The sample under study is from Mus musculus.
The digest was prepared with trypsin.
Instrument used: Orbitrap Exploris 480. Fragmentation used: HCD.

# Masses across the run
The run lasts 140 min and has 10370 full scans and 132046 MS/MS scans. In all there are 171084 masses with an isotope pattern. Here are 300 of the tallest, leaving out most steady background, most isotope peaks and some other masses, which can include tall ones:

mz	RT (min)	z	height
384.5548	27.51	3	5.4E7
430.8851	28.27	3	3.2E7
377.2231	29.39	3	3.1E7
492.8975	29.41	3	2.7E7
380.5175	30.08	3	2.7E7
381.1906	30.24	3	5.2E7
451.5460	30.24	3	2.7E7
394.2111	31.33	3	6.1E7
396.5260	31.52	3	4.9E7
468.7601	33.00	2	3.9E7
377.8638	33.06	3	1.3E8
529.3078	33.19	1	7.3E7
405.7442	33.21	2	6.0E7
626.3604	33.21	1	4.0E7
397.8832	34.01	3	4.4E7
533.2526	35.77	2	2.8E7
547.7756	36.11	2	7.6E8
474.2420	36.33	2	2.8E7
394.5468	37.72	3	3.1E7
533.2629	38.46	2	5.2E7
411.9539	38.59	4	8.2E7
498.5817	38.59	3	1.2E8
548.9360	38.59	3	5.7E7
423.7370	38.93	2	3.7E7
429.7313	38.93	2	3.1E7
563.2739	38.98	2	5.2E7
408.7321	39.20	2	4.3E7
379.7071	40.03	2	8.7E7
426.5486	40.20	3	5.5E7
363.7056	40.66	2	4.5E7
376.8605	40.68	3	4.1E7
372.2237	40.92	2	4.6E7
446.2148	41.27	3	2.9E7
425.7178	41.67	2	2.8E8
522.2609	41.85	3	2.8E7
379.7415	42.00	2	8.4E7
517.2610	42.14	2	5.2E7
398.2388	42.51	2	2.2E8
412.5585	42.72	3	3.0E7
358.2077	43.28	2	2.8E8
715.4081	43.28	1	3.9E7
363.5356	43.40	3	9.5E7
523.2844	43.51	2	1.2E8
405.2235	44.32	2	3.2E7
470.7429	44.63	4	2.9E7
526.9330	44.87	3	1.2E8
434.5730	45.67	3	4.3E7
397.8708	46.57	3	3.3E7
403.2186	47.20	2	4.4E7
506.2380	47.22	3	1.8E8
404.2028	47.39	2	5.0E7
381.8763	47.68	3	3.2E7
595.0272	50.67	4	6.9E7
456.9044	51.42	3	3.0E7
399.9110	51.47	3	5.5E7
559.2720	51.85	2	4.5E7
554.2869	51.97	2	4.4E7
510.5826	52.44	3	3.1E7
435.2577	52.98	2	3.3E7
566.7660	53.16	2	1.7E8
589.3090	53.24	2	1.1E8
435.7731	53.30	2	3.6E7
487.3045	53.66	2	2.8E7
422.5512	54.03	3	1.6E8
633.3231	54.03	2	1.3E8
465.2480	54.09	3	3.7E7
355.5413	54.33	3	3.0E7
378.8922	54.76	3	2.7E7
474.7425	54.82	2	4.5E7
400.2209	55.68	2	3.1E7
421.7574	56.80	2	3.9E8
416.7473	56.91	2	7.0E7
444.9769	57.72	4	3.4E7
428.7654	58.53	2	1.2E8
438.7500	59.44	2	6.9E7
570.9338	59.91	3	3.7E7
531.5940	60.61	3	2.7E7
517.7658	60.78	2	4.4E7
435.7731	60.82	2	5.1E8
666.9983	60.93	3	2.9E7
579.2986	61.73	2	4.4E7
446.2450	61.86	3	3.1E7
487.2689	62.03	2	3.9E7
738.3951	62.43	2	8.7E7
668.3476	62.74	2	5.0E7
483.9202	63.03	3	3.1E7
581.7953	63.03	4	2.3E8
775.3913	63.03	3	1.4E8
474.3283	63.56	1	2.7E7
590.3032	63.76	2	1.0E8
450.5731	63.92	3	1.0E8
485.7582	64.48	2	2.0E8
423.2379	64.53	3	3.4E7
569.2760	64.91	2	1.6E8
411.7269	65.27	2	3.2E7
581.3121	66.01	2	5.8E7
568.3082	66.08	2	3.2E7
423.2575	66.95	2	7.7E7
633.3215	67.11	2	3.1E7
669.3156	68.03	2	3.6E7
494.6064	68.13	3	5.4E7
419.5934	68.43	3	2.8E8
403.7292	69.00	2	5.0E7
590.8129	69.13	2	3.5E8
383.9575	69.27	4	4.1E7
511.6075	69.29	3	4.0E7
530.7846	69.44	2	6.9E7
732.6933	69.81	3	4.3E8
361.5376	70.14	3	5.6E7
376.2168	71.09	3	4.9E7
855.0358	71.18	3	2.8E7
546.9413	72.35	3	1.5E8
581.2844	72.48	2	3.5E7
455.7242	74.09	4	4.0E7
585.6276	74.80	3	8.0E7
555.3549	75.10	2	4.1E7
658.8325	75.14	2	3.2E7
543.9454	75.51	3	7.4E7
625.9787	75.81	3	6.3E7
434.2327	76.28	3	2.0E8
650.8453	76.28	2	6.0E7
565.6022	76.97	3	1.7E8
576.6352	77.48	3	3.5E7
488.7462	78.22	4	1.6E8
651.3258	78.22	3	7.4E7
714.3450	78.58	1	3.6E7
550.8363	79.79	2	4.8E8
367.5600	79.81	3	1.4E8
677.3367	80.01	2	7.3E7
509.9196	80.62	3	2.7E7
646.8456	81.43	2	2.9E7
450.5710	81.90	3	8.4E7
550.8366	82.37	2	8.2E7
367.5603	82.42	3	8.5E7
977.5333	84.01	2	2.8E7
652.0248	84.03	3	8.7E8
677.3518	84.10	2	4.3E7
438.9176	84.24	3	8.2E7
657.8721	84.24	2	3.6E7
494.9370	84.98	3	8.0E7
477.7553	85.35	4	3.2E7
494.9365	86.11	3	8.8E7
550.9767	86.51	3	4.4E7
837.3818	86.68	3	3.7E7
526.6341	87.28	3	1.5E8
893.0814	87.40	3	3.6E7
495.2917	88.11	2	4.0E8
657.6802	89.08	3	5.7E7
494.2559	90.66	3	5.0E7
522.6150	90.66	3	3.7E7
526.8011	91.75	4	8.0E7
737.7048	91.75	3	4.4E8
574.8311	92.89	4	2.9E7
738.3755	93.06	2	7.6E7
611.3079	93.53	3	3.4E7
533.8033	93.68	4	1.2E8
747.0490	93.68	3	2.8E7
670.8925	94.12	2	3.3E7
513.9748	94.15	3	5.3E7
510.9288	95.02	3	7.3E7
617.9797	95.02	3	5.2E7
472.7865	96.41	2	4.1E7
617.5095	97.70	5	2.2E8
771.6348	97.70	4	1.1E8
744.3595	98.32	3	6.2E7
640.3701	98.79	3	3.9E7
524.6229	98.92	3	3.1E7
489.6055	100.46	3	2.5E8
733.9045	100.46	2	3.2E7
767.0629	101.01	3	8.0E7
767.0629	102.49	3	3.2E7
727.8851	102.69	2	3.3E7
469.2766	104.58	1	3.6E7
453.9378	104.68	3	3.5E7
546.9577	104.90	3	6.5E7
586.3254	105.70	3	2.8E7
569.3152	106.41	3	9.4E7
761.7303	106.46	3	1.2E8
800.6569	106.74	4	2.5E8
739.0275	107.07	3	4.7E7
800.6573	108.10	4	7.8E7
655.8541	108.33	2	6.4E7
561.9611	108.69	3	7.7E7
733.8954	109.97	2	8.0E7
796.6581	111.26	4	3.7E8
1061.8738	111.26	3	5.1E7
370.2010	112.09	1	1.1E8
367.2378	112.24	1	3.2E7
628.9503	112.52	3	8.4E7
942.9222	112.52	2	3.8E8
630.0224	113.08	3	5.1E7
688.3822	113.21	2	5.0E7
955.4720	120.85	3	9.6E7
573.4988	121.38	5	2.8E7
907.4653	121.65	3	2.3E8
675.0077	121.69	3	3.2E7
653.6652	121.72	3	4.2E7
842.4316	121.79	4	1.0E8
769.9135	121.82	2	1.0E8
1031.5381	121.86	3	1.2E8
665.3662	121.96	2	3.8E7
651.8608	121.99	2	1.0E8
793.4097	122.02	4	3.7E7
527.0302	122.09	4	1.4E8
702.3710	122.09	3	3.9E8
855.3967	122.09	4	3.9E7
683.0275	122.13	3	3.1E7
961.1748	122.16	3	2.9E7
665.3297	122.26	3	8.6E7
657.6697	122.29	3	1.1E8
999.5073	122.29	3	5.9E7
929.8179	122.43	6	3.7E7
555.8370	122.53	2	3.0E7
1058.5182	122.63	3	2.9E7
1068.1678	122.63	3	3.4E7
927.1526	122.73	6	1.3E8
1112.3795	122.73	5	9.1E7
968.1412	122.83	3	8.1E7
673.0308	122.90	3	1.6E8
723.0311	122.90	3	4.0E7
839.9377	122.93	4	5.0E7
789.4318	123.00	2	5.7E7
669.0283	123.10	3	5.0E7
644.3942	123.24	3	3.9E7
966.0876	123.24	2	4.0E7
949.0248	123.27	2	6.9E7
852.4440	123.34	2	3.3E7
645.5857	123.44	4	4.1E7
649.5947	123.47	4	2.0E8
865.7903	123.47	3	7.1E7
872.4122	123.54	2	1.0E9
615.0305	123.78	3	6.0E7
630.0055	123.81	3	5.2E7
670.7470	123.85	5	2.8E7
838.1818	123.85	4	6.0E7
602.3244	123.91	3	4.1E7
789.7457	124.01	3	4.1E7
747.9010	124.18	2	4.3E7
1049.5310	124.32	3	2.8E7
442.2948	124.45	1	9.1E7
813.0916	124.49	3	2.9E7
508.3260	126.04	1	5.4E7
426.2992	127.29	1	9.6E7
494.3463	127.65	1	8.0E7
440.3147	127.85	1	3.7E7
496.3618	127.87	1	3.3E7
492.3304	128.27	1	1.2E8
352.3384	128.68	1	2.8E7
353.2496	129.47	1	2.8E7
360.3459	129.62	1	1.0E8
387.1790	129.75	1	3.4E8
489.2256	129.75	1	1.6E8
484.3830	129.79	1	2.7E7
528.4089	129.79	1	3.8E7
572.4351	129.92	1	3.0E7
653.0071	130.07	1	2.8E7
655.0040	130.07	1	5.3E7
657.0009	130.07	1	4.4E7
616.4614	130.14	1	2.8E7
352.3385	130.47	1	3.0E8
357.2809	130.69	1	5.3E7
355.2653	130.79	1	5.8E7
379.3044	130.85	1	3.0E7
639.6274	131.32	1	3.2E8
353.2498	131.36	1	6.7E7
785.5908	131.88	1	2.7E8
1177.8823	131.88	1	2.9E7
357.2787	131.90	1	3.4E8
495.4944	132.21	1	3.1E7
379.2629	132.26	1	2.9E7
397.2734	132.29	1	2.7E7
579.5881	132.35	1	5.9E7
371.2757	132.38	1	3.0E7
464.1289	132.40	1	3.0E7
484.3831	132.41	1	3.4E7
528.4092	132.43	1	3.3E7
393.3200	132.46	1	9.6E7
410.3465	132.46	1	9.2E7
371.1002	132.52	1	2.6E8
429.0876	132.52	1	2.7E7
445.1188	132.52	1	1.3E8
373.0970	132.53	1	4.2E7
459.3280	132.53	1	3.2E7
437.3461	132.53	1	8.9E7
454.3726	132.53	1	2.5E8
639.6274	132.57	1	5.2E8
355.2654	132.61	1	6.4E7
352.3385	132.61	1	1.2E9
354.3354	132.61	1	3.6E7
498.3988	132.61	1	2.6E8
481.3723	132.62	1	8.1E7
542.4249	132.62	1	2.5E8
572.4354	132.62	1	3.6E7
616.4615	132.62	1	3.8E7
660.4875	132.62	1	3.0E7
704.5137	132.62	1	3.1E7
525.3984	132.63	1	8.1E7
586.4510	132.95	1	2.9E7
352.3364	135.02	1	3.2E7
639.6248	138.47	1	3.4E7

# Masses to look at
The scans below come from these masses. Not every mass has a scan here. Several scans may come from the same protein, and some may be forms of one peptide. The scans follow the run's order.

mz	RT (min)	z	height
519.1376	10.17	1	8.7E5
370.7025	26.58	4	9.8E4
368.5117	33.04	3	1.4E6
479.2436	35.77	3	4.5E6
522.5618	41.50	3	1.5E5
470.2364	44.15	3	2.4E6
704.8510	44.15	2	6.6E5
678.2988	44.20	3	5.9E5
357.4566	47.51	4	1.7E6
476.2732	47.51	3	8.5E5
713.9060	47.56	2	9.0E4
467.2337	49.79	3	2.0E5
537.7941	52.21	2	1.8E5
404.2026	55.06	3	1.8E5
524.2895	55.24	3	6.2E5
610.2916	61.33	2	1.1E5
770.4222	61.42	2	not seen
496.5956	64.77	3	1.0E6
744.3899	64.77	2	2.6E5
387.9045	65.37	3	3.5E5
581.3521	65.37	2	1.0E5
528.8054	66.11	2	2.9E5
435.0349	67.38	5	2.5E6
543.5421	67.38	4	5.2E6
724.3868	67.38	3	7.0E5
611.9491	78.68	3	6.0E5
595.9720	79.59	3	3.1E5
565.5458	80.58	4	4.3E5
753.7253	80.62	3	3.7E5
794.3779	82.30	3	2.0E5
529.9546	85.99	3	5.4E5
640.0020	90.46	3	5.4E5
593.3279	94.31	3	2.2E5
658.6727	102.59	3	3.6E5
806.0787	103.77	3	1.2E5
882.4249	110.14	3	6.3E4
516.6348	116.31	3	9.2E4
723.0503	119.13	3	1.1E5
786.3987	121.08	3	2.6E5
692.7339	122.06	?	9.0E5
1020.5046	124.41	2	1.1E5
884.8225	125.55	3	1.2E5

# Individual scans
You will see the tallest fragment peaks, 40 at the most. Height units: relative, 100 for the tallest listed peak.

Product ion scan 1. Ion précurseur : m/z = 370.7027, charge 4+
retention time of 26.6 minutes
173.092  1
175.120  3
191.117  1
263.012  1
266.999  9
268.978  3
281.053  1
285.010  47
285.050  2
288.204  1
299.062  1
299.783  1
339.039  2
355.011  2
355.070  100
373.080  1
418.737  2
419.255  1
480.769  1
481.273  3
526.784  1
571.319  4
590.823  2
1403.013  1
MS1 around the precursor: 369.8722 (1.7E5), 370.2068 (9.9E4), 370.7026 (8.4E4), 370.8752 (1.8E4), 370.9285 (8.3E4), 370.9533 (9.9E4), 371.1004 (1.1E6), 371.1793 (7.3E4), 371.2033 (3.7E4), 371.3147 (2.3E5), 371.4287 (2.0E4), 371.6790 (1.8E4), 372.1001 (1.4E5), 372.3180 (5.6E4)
ID: LADKTDHKGELPR
Chance of being right: 0.90
Other candidates: -
Marked peaks: 175.120 = y1, 418.737 = y7^2+, 526.784 = y9^2+, 571.319 = y5, 590.823 = y10^2+

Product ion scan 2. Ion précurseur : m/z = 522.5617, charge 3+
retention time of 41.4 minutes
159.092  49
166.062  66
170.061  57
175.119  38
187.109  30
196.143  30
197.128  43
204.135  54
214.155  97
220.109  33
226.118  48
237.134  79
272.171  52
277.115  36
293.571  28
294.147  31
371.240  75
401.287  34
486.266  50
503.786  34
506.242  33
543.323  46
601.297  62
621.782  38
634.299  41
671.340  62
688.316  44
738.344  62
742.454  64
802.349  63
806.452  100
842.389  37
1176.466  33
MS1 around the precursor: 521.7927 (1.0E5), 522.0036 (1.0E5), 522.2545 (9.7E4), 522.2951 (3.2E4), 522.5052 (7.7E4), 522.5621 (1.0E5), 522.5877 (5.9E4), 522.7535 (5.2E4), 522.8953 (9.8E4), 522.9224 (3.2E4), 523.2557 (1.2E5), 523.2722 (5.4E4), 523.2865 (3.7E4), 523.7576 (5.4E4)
ID: NKFEDEDSDDVPR
Chance of being right: 0.99
Other candidates: -
Marked peaks: 175.119 = y1, 226.118 = b2-NH3, 272.171 = y2, 371.240 = y3, 486.266 = y4, 601.297 = y5, 1176.466 = y10

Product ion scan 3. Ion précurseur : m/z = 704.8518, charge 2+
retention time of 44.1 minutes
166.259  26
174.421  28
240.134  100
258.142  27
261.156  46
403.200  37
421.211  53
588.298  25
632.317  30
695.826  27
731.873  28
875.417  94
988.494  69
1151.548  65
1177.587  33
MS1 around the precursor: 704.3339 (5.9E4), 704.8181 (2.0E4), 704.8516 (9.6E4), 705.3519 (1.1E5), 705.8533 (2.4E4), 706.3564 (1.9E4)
ID: EKYIDQEELNK
Chance of being right: 0.99
Other candidates: -
Marked peaks: 240.134 = b2-H2O, 258.142 = b2, 261.156 = y2, 403.200 = b3-H2O, 421.211 = b3, 632.317 = y5, 875.417 = y7, 988.494 = y8, 1151.548 = y9

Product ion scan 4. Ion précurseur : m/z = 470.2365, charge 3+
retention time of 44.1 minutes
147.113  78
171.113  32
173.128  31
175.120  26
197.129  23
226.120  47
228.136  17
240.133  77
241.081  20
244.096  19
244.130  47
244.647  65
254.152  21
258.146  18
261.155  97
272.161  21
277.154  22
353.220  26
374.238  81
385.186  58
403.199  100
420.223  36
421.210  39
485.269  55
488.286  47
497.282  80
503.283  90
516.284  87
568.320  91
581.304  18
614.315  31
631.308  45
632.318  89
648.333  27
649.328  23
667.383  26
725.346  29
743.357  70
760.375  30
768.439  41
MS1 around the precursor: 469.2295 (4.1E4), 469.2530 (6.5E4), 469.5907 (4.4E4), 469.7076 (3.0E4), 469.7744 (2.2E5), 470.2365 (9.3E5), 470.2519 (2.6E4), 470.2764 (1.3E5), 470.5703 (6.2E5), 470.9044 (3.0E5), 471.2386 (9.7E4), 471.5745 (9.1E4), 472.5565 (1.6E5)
Same neutral mass as scan 3, at another charge and at about the same time. The peaks in common include that scan's b2, b3, y2 and y5.
ID: EKYIDQEELNK
Chance of being right: 0.99
Other candidates: -
Marked peaks: 147.113 = y1, 228.136 = internal LN, 240.133 = b2-H2O, 244.130 = y2-NH3, 258.146 = b2, 261.155 = y2, 277.154 = internal YI, 374.238 = y3, 403.199 = b3-H2O, 421.210 = b3, 485.269 = y4-H2O, 503.283 = y4, 516.284 = b4-H2O, 614.315 = y5-H2O, 631.308 = b5-H2O, 632.318 = y5, 649.328 = b5, 743.357 = y6-NH3, 760.375 = y6

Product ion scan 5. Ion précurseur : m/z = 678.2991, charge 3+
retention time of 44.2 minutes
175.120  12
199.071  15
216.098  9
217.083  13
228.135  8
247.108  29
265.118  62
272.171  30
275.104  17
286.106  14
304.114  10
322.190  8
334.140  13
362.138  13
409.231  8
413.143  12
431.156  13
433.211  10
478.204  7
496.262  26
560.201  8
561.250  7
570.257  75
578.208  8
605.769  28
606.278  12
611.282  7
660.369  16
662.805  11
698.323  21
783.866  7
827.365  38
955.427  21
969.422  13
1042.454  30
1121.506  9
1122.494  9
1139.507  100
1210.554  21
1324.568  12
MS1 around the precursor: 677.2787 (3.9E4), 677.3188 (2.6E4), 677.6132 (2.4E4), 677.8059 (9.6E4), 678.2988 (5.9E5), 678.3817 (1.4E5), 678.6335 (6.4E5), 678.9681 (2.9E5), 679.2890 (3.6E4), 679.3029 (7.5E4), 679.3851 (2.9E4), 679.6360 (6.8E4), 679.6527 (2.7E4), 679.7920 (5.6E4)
ID: EYSSELNAPSQESDSHPR
Chance of being right: 0.99
Other candidates: -
Marked peaks: 175.120 = y1, 199.071 = internal SE-H2O, 216.098 = internal SQ, 217.083 = internal SE, 228.135 = internal LN, 265.118 = a2, 272.171 = y2, 275.104 = b2-H2O, 286.106 = internal SSE-H2O, 304.114 = internal SSE, 362.138 = b3-H2O, 409.231 = y3, 496.262 = y4, 561.250 = y10-H2O^2+, 570.257 = y10^2+, 578.208 = b5-H2O, 605.769 = y11^2+, 611.282 = y5, 662.805 = y12^2+, 698.323 = y6, 783.866 = y14^2+, 827.365 = y7, 955.427 = y8, 1042.454 = y9, 1121.506 = y10-H2O, 1122.494 = y10-NH3, 1139.507 = y10, 1210.554 = y11, 1324.568 = y12

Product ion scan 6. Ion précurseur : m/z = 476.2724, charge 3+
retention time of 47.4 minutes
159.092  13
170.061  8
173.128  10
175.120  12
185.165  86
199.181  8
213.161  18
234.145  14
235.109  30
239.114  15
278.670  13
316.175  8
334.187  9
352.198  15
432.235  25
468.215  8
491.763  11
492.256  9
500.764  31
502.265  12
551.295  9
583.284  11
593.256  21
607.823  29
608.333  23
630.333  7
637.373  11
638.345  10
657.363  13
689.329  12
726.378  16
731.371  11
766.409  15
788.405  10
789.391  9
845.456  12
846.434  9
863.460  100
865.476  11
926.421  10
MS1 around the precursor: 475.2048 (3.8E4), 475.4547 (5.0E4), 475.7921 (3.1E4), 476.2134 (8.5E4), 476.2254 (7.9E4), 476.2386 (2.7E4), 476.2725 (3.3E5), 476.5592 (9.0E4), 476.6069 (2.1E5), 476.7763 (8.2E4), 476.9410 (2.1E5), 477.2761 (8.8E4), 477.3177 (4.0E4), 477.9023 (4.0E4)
ID: LVLTHPEKFQSK
Chance of being right: 0.99
Other candidates: -
Marked peaks: 185.165 = a2, 213.161 = b2, 234.145 = y2, 239.114 = internal TH, 334.187 = internal LTH-H2O, 352.198 = internal LTH, 432.235 = y7^2+, 491.763 = y8-H2O^2+, 492.256 = y8-NH3^2+, 500.764 = y8^2+, 502.265 = internal PEKF, 551.295 = y9^2+, 607.823 = y10^2+, 637.373 = y5, 657.363 = y11^2+, 766.409 = y6, 845.456 = y7-H2O, 846.434 = y7-NH3, 863.460 = y7

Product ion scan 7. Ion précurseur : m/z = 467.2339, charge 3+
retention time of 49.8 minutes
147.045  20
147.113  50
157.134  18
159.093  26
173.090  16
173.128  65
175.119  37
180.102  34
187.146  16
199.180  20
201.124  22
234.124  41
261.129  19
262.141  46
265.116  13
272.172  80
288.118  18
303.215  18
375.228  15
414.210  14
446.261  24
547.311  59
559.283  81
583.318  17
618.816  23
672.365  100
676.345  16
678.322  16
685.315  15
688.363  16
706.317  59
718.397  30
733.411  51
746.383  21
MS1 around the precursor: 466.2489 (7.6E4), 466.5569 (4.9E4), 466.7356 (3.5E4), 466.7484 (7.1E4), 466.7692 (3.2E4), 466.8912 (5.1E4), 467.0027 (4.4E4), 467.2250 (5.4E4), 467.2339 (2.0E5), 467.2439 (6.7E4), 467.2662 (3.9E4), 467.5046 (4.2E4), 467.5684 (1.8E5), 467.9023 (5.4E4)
ID: YERQEFTAIDK
Chance of being right: 0.99
Other candidates: -
Marked peaks: 147.113 = y1, 262.141 = y2, 265.116 = a2, 375.228 = y3, 414.210 = internal ERQ, 446.261 = y4, 547.311 = y5, 618.816 = y10^2+, 678.322 = a5, 706.317 = b5

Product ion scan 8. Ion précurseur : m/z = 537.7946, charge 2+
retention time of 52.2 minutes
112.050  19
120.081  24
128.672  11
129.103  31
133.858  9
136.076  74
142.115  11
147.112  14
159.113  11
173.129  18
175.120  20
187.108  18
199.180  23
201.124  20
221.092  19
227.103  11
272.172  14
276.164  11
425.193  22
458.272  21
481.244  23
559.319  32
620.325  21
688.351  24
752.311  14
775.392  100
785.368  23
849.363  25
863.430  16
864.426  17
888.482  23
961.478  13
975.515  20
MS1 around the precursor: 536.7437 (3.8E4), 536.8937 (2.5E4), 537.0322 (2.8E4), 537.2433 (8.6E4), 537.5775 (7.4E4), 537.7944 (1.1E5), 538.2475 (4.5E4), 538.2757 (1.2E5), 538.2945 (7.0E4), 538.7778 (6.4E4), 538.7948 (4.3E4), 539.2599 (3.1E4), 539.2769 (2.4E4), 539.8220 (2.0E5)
ID: VSISETVSPR
Chance of being right: 0.99
Other candidates: -
Marked peaks: 159.113 = a2, 175.120 = y1, 187.108 = b2, 272.172 = y2, 458.272 = y4, 559.319 = y5, 688.351 = y6, 775.392 = y7, 888.482 = y8, 975.515 = y9

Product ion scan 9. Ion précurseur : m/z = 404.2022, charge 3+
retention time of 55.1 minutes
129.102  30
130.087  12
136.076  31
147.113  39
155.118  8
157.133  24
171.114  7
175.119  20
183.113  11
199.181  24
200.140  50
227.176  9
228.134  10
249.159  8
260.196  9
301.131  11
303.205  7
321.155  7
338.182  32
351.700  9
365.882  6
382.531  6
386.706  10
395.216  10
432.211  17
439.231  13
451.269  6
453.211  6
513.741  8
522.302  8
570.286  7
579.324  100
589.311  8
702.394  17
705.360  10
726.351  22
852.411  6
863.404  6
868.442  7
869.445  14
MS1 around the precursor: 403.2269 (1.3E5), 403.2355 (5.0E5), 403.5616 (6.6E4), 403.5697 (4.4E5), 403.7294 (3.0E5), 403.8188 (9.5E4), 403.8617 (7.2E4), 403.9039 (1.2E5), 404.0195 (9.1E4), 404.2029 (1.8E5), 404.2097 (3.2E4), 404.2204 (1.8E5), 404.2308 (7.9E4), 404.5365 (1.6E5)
ID: AIYHYMEGVK
Chance of being right: 0.99
Other candidates: -
Marked peaks: 129.102 = y1-H2O, 130.087 = y1-NH3, 136.076 = imm(Y), 147.113 = y1, 157.133 = a2, 303.205 = y3, 432.211 = y7^2+, 513.741 = y8^2+, 570.286 = y9^2+, 726.351 = y6, 863.404 = y7

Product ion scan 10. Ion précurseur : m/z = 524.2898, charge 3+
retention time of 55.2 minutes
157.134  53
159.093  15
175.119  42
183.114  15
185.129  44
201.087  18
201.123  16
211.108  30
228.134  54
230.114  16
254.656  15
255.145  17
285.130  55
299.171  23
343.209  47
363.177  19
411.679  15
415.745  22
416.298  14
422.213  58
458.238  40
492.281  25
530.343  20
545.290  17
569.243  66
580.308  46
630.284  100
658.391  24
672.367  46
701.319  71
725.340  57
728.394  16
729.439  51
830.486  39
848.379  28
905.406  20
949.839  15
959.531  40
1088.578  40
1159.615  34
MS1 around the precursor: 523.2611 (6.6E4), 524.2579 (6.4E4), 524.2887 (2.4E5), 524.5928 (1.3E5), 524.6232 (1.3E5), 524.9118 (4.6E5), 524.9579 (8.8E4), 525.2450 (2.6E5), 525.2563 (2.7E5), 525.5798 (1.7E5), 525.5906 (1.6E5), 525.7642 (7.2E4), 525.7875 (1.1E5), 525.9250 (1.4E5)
ID: VQALAEETAQNLKR
Chance of being right: 0.99
Other candidates: -
Marked peaks: 175.119 = y1, 211.108 = b2-NH3, 228.134 = b2, 299.171 = b3, 415.745 = y7^2+, 416.298 = y3, 530.343 = y4, 580.308 = y10^2+, 658.391 = y5, 672.367 = y12^2+, 729.439 = y6, 830.486 = y7, 959.531 = y8, 1088.578 = y9, 1159.615 = y10

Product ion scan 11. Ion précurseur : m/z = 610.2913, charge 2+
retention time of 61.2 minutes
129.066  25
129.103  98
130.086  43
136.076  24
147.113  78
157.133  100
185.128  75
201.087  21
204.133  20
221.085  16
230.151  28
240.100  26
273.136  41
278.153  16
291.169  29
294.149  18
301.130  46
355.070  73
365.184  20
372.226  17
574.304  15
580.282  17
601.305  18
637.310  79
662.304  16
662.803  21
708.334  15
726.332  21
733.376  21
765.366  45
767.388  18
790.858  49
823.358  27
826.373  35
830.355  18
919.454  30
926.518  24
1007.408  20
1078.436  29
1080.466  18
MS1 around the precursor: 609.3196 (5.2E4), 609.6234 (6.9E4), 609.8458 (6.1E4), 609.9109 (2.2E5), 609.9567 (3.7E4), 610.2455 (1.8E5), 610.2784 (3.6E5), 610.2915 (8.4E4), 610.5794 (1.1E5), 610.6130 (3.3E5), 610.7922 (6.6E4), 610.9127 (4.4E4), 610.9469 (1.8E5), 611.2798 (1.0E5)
ID: HYWEVDVSGK
Chance of being right: 0.99
Other candidates: -
Marked peaks: 129.103 = y1-H2O, 130.086 = y1-NH3, 136.076 = imm(Y), 147.113 = y1, 204.133 = y2, 273.136 = a2, 291.169 = y3, 301.130 = b2, 372.226 = y4-H2O, 733.376 = y7, 830.355 = b6, 919.454 = y8

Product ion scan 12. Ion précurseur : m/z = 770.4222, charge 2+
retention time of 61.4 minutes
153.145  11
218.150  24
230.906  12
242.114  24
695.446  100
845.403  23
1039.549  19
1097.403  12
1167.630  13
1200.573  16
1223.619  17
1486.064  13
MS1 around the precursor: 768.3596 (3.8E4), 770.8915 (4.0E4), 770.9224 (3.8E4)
ID: ASTLKDNDPPIAVAK
Chance of being right: 0.90
Other candidates: -
Marked peaks: 218.150 = y2, 242.114 = b3-H2O, 695.446 = y7, 845.403 = b8, 1039.549 = y10, 1167.630 = y11, 1223.619 = b12

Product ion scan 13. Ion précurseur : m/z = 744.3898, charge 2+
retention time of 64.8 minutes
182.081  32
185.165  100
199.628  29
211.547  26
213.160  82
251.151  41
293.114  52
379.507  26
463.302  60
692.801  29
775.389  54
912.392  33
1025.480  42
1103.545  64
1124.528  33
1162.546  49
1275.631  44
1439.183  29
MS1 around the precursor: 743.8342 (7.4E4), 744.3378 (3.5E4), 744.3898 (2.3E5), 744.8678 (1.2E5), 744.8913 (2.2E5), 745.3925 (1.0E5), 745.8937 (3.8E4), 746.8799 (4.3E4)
ID: VILHLKEDQTEY
Chance of being right: 0.90
Other candidates: -
Marked peaks: 182.081 = y1, 185.165 = a2, 213.160 = b2, 251.151 = internal LH, 293.114 = y2-H2O, 463.302 = b4, 912.392 = y7, 1025.480 = y8, 1162.546 = y9, 1275.631 = y10

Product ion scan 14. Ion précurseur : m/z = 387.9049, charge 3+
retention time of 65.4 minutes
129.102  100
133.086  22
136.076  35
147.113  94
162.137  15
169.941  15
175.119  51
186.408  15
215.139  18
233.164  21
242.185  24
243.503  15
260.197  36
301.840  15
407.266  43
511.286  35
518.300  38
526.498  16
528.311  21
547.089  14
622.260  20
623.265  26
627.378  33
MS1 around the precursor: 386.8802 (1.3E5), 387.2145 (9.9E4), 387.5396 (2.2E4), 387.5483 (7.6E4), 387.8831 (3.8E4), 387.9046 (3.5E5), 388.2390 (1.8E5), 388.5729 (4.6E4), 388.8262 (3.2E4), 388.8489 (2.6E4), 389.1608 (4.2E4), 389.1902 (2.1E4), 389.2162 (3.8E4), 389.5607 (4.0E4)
ID: KLTANVQFIK
Chance of being right: 0.99
Other candidates: -
Marked peaks: 129.102 = y1-H2O, 147.113 = y1, 215.139 = internal LT, 242.185 = b2, 260.197 = y2, 407.266 = y3, 511.286 = b5-NH3, 518.300 = y4-NH3, 528.311 = b5, 627.378 = b6

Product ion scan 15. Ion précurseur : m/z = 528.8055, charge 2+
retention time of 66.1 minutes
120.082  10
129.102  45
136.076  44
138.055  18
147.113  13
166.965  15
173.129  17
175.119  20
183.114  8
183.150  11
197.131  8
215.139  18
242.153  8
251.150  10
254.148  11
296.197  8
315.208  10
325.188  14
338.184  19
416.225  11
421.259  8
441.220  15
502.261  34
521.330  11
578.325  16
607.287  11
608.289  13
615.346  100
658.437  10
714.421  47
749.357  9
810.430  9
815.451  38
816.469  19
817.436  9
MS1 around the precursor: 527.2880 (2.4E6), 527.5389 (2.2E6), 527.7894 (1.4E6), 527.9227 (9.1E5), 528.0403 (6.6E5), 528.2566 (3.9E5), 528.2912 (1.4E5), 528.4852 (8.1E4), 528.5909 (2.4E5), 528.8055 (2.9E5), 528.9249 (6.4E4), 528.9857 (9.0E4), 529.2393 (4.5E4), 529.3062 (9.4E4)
ID: AGLTVITPER
Chance of being right: 0.99
Other candidates: -
Marked peaks: 175.119 = y1, 242.153 = b3, 325.188 = b4-H2O, 502.261 = y4, 615.346 = y5, 714.421 = y6, 815.451 = y7

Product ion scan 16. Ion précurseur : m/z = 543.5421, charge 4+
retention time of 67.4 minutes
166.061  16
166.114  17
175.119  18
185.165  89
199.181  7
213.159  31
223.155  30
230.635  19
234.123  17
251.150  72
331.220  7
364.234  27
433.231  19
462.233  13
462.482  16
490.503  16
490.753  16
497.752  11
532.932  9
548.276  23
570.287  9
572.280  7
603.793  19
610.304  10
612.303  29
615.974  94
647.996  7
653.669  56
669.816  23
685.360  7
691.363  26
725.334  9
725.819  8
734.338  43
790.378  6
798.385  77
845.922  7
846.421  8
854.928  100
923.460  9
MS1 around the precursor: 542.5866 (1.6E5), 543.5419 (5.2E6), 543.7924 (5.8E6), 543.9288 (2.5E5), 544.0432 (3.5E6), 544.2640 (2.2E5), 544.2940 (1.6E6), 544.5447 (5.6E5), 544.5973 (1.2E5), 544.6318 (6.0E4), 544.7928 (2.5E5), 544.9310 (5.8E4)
ID: VILHLKEDQTEYLEERR
Chance of being right: 0.99
Other candidates: -
Marked peaks: 166.114 = y2^2+, 175.119 = y1, 185.165 = a2, 213.159 = b2, 223.155 = internal LH-CO, 230.635 = y3^2+, 251.150 = internal LH, 331.220 = y2, 364.234 = internal ILH, 433.231 = y6^2+, 462.233 = y14^4+, 462.482 = y14^4+ 13C, 490.503 = y15^4+, 490.753 = y15^4+ 13C, 497.752 = y7^2+, 548.276 = y8^2+, 570.287 = y13^3+, 572.280 = y4-NH3, 603.793 = y9-NH3^2+, 612.303 = y9^2+, 615.974 = y14^3+, 653.669 = y15^3+, 669.816 = y10^2+, 685.360 = y5-NH3, 691.363 = y16^3+, 725.334 = y11-H2O^2+, 725.819 = y11-NH3^2+, 734.338 = y11^2+, 798.385 = y12^2+, 845.922 = y13-H2O^2+, 846.421 = y13-NH3^2+, 854.928 = y13^2+, 923.460 = y14^2+

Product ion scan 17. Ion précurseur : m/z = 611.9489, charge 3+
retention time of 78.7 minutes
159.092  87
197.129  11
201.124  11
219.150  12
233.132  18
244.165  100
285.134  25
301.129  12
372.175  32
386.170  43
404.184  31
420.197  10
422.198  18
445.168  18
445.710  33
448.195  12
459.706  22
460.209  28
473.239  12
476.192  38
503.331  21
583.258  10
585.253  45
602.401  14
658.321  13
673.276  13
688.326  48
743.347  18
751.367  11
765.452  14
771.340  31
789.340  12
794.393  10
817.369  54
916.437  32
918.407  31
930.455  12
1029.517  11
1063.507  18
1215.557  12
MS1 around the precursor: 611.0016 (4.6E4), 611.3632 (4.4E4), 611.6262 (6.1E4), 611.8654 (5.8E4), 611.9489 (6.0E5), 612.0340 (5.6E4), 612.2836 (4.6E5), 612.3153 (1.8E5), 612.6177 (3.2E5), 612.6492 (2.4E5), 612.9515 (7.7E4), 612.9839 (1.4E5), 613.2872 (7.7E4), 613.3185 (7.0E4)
ID: HFHYWFVESQNDPK
Chance of being right: 0.99
Other candidates: -
Marked peaks: 159.092 = imm(W), 244.165 = y2, 285.134 = b2, 301.129 = internal HY, 386.170 = b5^2+, 404.184 = b3-H2O, 422.198 = b3, 445.168 = internal SQND, 448.195 = internal FHY, 459.706 = b6^2+, 473.239 = y4, 585.253 = b4, 688.326 = y6, 743.347 = a5, 771.340 = b5, 817.369 = y7, 916.437 = y8, 918.407 = b6, 1063.507 = y9, 1215.557 = b9-H2O

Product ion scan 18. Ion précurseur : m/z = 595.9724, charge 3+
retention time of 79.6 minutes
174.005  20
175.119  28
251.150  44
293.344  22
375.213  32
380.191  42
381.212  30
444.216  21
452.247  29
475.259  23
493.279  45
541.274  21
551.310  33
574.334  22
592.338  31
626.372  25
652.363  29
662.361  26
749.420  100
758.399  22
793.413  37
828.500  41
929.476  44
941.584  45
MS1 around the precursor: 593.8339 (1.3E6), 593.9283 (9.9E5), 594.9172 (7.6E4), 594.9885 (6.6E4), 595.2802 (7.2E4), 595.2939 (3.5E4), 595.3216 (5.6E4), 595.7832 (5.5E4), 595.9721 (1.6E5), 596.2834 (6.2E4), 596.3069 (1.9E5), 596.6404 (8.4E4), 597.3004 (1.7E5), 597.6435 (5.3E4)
ID: EIHLVSNEDPTVASFK
Chance of being right: 0.99
Other candidates: -
Marked peaks: 251.150 = internal IH, 375.213 = y7^2+, 380.191 = b3, 381.212 = y3, 452.247 = y4, 475.259 = b4-H2O, 493.279 = b4, 551.310 = y5, 574.334 = b5-H2O, 592.338 = b5, 652.363 = y6, 749.420 = y7, 793.413 = b7

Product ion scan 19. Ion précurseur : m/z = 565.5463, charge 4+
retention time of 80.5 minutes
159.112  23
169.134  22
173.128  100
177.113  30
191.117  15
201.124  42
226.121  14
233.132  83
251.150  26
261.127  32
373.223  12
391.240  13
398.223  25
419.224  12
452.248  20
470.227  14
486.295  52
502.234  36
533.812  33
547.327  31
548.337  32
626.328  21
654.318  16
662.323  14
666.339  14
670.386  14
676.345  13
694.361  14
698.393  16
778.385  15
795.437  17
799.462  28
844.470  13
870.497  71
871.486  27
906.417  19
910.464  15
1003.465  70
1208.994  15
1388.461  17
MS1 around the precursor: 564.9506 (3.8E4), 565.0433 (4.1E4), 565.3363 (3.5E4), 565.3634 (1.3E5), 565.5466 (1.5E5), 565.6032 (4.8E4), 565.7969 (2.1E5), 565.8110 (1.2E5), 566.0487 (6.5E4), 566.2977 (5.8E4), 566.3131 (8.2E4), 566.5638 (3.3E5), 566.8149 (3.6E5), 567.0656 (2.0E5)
ID: SLVSVTKEGLELPEDEEEKK
Chance of being right: 0.90
Other candidates: -
Marked peaks: 173.128 = a2, 201.124 = b2, 486.295 = b5, 502.234 = y8^2+, 662.323 = y5, 844.470 = b8, 906.417 = y7, 1003.465 = y8

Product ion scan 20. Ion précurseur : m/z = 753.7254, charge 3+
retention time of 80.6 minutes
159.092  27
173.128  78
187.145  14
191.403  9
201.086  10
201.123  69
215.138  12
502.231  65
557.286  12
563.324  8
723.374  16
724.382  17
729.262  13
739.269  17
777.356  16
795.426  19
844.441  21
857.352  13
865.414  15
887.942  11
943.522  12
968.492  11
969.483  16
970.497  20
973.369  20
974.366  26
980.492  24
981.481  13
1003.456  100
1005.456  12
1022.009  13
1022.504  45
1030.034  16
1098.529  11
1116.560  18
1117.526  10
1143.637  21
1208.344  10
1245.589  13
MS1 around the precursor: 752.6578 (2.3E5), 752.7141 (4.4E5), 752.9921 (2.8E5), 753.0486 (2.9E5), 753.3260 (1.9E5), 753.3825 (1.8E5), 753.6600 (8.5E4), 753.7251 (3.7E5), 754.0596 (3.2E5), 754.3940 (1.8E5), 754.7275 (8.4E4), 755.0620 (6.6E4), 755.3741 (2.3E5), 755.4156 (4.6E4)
The same neutral mass as scan 19, at another charge and at about the same time. Recurring here: that scan's b2, y8 and y8^2+.
ID: SLVSVTKEGLELPEDEEEKK
Chance of being right: 0.90
Other candidates: -
Marked peaks: 173.128 = a2, 201.123 = b2, 502.231 = y8^2+, 729.262 = internal PEDEEE, 777.356 = y6, 980.492 = y17^2+, 1003.456 = y8, 1030.034 = y18^2+, 1098.529 = y9-H2O, 1116.560 = y9, 1143.637 = b11, 1245.589 = y10

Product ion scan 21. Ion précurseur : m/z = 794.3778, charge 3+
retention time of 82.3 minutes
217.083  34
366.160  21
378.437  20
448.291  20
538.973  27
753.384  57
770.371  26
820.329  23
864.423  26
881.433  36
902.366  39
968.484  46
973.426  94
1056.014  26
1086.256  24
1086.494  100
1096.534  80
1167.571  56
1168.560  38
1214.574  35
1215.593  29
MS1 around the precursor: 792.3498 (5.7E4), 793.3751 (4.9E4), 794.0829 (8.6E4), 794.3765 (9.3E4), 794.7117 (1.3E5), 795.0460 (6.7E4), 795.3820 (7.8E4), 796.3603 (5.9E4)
ID: SELDDRADALQAGASQFETSAAK
Chance of being right: 0.90
Other candidates: -
Marked peaks: 217.083 = b2, 753.384 = y7, 864.423 = y8-NH3, 881.433 = y8, 968.484 = y9, 973.426 = b9, 1096.534 = y11, 1167.571 = y12, 1214.574 = b11

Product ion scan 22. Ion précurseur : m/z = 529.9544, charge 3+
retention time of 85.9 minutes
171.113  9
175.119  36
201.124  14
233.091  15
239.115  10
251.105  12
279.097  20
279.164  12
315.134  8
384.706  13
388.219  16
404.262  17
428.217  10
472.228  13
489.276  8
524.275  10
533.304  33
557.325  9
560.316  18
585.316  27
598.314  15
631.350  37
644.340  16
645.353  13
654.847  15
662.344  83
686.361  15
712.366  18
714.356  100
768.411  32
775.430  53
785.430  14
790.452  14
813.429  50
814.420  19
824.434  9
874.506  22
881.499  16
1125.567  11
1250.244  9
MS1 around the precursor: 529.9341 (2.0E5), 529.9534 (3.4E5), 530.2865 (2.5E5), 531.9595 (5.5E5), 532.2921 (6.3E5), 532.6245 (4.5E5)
ID: REWLEVLEETKR
Chance of being right: 0.99
Other candidates: -
Marked peaks: 175.119 = y1, 388.219 = y6^2+, 404.262 = y3, 472.228 = b3, 524.275 = prec-NH3^3+, 533.304 = y4, 585.316 = b4, 644.340 = y5-H2O, 662.344 = y5, 686.361 = a5, 714.356 = b5, 775.430 = y6, 785.430 = a6, 813.429 = b6, 874.506 = y7

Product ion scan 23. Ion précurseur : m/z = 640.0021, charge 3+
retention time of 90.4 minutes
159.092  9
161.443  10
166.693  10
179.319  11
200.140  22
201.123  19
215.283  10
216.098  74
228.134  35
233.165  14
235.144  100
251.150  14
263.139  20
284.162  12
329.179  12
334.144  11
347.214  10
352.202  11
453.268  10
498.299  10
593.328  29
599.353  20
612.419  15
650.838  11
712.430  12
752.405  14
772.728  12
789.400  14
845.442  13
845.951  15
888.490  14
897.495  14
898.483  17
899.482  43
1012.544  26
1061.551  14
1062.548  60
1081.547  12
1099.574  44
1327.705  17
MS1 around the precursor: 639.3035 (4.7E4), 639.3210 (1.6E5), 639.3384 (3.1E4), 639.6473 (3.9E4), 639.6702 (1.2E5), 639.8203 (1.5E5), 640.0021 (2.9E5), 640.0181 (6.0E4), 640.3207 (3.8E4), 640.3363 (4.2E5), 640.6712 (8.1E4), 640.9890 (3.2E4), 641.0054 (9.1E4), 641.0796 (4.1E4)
ID: YVTNIDLSDNAITHITK
Chance of being right: 0.90
Other candidates: -
Marked peaks: 235.144 = a2, 263.139 = b2, 498.299 = y4, 599.353 = y5, 712.430 = y6, 1012.544 = y9, 1099.574 = y10

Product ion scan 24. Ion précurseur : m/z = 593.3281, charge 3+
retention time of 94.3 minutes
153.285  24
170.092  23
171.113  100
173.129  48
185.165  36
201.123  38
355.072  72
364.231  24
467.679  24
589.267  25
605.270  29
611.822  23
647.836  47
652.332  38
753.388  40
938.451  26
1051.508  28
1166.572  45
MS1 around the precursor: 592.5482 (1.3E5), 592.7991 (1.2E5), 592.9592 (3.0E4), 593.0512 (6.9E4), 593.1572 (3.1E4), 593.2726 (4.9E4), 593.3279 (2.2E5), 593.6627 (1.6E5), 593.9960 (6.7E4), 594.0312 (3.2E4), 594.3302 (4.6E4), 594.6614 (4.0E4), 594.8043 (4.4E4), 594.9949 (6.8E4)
ID: AVISIKDLNATFQTEK
Chance of being right: 0.90
Other candidates: -
Marked peaks: 171.113 = b2, 173.129 = internal IS-CO, 201.123 = internal IS, 647.836 = y11^2+, 652.332 = y5, 753.388 = y6, 938.451 = y8, 1166.572 = y10

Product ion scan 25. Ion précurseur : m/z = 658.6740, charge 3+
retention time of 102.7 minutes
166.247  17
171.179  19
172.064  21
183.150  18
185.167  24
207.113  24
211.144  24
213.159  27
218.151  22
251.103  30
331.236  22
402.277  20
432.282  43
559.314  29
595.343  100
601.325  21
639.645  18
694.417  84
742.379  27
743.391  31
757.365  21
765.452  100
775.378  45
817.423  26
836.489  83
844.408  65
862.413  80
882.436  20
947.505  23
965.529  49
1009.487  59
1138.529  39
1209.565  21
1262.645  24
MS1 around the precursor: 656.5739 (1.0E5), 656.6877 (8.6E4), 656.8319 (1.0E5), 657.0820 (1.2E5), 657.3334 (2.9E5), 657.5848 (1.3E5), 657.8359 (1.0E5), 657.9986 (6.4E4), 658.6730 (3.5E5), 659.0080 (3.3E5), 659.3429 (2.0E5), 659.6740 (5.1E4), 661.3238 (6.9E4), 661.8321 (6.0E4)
ID: KTLSESESFEAAVYTLAK
Chance of being right: 0.99
Other candidates: -
Marked peaks: 218.151 = y2, 331.236 = y3, 432.282 = y4, 559.314 = b5, 595.343 = y5, 694.417 = y6, 757.365 = b7-H2O, 765.452 = y7, 775.378 = b7, 836.489 = y8, 844.408 = b8-H2O, 862.413 = b8, 947.505 = y9-H2O, 965.529 = y9, 1009.487 = b9, 1138.529 = b10, 1209.565 = b11

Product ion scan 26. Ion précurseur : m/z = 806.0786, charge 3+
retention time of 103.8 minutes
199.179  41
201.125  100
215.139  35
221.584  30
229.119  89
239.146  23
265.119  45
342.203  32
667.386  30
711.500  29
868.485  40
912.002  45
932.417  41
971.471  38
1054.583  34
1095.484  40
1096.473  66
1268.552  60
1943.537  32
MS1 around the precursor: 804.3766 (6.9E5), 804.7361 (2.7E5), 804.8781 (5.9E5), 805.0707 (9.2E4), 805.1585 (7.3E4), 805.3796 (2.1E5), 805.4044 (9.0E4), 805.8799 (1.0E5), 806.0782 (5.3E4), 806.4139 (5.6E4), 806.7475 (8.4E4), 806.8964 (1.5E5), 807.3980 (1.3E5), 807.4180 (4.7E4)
ID: none found

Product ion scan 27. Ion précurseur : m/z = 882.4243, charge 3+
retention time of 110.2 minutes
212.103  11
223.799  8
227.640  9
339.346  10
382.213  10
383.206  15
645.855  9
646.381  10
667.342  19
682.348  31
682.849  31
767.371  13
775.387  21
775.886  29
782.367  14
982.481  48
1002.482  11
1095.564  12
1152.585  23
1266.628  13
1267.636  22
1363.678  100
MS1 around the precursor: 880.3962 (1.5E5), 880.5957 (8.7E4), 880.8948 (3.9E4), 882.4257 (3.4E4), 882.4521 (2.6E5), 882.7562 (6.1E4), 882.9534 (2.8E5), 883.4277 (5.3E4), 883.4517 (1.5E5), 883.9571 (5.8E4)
ID: no confident match
Seems to contain ions of: ITWPNGLTVDYVTER (2+, m/z 882.45): 667.342 = y5, 782.367 = y6, 982.481 = y8, 1095.564 = y9, 1152.585 = y10, 1266.628 = y11, 1363.678 = y12

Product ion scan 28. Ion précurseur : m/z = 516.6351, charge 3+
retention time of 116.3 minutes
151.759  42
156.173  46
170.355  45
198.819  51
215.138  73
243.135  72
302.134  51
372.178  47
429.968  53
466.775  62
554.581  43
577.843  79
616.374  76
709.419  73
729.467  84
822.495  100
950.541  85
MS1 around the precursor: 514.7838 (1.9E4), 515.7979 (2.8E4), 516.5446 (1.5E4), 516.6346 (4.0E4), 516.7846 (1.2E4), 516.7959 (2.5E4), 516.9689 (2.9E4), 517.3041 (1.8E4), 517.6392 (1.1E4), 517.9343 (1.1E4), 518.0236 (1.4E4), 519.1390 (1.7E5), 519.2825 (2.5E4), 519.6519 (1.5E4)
ID: LEELIQLAVNHLR
Chance of being right: 0.90
Other candidates: -
Marked peaks: 215.138 = a2, 243.135 = b2, 372.178 = b3, 709.419 = y6, 822.495 = y7

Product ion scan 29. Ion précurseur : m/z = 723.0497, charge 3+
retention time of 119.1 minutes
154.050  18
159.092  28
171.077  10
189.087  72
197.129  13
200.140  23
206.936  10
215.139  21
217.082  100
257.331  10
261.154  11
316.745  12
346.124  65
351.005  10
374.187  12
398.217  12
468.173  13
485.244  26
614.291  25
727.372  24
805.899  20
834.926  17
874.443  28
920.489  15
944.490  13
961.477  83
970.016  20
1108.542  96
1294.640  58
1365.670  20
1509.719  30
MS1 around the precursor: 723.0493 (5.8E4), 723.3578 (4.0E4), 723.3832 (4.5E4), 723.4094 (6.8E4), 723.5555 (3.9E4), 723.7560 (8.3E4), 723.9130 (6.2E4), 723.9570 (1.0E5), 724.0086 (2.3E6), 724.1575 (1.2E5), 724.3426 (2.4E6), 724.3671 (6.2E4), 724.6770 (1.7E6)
ID: no confident match
Seems to contain ions of: SEEITTGSAWFSFLESHNK (3+, m/z 724.01): 217.082 = b2, 261.154 = y2, 346.124 = b3, 398.217 = y3, 485.244 = y4, 614.291 = y5, 727.372 = y6, 874.443 = y7, 961.477 = y8, 1108.542 = y9, 1509.719 = y13

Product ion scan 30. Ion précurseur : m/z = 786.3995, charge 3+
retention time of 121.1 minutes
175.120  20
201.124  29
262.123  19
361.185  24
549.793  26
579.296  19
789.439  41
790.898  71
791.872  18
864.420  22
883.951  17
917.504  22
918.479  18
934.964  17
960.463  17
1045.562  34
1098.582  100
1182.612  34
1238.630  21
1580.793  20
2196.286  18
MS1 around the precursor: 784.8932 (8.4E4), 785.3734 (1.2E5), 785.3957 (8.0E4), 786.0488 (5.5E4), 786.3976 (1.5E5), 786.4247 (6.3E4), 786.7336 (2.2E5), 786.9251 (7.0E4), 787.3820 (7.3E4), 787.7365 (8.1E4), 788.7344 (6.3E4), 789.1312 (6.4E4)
ID: QTFITWPDSVHQQPLFWAR
Chance of being right: 0.90
Other candidates: -
Marked peaks: 175.120 = y1, 579.296 = y4, 789.439 = y6, 790.898 = y13^2+, 883.951 = y14^2+, 917.504 = y7, 1045.562 = y8, 1182.612 = y9, 1580.793 = y13

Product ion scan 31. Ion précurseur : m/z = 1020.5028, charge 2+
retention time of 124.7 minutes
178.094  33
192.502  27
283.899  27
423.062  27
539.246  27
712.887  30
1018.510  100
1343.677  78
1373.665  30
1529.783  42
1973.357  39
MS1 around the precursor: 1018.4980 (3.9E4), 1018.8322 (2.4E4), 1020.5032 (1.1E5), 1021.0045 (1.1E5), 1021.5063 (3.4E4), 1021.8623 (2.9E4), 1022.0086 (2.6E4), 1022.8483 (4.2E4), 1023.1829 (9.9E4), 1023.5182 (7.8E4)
ID: GGPADIWPLDPLNGEWFR
Chance of being right: 0.60
Other candidates: -
Marked peaks: 1018.510 = y8, 1343.677 = y11, 1529.783 = y12

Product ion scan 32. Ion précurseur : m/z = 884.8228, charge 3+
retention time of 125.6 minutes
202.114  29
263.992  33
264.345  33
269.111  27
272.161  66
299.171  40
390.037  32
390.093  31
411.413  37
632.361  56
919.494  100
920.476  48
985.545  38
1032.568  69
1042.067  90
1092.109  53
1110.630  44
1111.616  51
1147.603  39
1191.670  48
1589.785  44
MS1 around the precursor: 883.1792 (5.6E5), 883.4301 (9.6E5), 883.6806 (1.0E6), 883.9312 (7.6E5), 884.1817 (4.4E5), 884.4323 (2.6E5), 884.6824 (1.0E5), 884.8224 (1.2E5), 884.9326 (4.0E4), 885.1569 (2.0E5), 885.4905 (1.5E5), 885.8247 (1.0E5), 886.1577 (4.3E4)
ID: TAVAQVIGDRVPQWVLGMVGEIVSK
Chance of being right: 0.90
Other candidates: -
Marked peaks: 272.161 = b3, 299.171 = internal VAQ, 632.361 = y6, 919.494 = y9, 985.545 = y18^2+, 1032.568 = y10, 1042.067 = y19^2+, 1110.630 = b11

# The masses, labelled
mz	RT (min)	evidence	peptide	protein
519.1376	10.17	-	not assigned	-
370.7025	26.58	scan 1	LADKTDHKGELPR	Rwdd4
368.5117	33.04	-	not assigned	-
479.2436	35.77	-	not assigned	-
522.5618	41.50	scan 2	NKFEDEDSDDVPR	Rbm25
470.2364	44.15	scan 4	EKYIDQEELNK	Hsp90ab1 (or a close relative)
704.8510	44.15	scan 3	EKYIDQEELNK	Hsp90ab1 (or a close relative)
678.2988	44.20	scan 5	EYSSELNAPSQESDSHPR	Rbm25
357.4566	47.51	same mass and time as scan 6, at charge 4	LVLTHPEKFQSK	Pdia4
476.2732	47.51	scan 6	LVLTHPEKFQSK	Pdia4
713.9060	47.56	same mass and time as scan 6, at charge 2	LVLTHPEKFQSK	Pdia4
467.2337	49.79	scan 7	YERQEFTAIDK	Adap2
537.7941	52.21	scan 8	VSISETVSPR	Parp9
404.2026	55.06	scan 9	AIYHYMEGVK	Ifit2
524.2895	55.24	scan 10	VQALAEETAQNLKR	Exoc8
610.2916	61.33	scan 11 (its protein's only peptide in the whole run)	HYWEVDVSGK	Trim12c (rests on one peptide)
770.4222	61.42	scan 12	ASTLKDNDPPIAVAK	Pdia4
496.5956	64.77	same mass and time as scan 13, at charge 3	VILHLKEDQTEY	Hsp90ab1 (or a close relative)
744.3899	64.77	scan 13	VILHLKEDQTEY	Hsp90ab1 (or a close relative)
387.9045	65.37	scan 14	KLTANVQFIK	Naaa
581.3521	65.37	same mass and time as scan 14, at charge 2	KLTANVQFIK	Naaa
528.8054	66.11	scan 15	AGLTVITPER	Adap2
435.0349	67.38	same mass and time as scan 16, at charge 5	VILHLKEDQTEYLEERR	Hsp90ab1 (or a close relative)
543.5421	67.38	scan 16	VILHLKEDQTEYLEERR	Hsp90ab1 (or a close relative)
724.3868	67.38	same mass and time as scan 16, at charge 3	VILHLKEDQTEYLEERR	Hsp90ab1 (or a close relative)
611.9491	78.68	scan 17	HFHYWFVESQNDPK	Ctsa
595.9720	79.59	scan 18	EIHLVSNEDPTVASFK	Parp9
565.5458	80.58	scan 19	SLVSVTKEGLELPEDEEEKK	Hsp90ab1
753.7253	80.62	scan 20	SLVSVTKEGLELPEDEEEKK	Hsp90ab1
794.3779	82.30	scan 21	SELDDRADALQAGASQFETSAAK	Vamp3 (or a close relative)
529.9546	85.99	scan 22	REWLEVLEETKR	Exoc8
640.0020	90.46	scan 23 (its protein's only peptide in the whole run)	YVTNIDLSDNAITHITK	Tlr8 (rests on one peptide)
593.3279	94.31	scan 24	AVISIKDLNATFQTEK	Adap2
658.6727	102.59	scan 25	KTLSESESFEAAVYTLAK	Naaa
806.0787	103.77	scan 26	not assigned	-
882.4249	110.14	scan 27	not assigned	-
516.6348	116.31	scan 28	LEELIQLAVNHLR	Ifit2
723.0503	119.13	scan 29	not assigned	-
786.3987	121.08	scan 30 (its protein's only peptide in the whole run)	QTFITWPDSVHQQPLFWAR	Tlr13 (rests on one peptide)
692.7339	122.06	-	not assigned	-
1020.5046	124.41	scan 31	GGPADIWPLDPLNGEWFR (uncertain)	Naaa, if the peptide is right
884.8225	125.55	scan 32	TAVAQVIGDRVPQWVLGMVGEIVSK	Naaa

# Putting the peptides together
- Scans 2 and 5: 2 peptides of RNA-binding protein 25 (Rbm25, B2RY56). These scans cover residues 216-233 and 691-703 of its 838 residues.
- Scans 3, 4, 13, 16, 19 and 20: 4 peptides of Heat shock protein HSP 90-beta (Hsp90ab1, P11499). These scans cover residues 181-197, 274-284 and 532-551 of its 724 residues. 3 of the peptides could also come from a close relative.
- Scans 6 and 12: 2 peptides of Protein disulfide-isomerase A4 (Pdia4, P08003). These scans cover residues 98-112 and 348-359 of its 638 residues.
- Scans 7, 15 and 24: 3 peptides of Arf-GAP with dual PH domain-containing protein 2 (Adap2, Q8R2V5). These scans cover residues 117-127, 176-191 and 328-337 of its 381 residues.
- Scans 8 and 18: 2 peptides of Protein mono-ADP-ribosyltransferase PARP9 (Parp9, Q8CAS9). These scans cover residues 276-291 and 579-588 of its 866 residues.
- Scans 9 and 28: 2 peptides of Interferon-induced protein with tetratricopeptide repeats 2 (Ifit2, Q64112). These scans cover residues 310-322 and 389-398 of its 472 residues.
- Scans 10 and 22: 2 peptides of Exocyst complex component 8 (Exoc8, Q6PGF7). These scans cover residues 44-57 and 262-273 of its 716 residues.
- Scans 14, 25 and 32: 3 peptides of N-acylethanolamine-hydrolyzing acid amidase (Naaa, Q9D7V9). These scans cover residues 67-91, 159-168 and 227-244 of its 362 residues. Scan 31 may belong here too.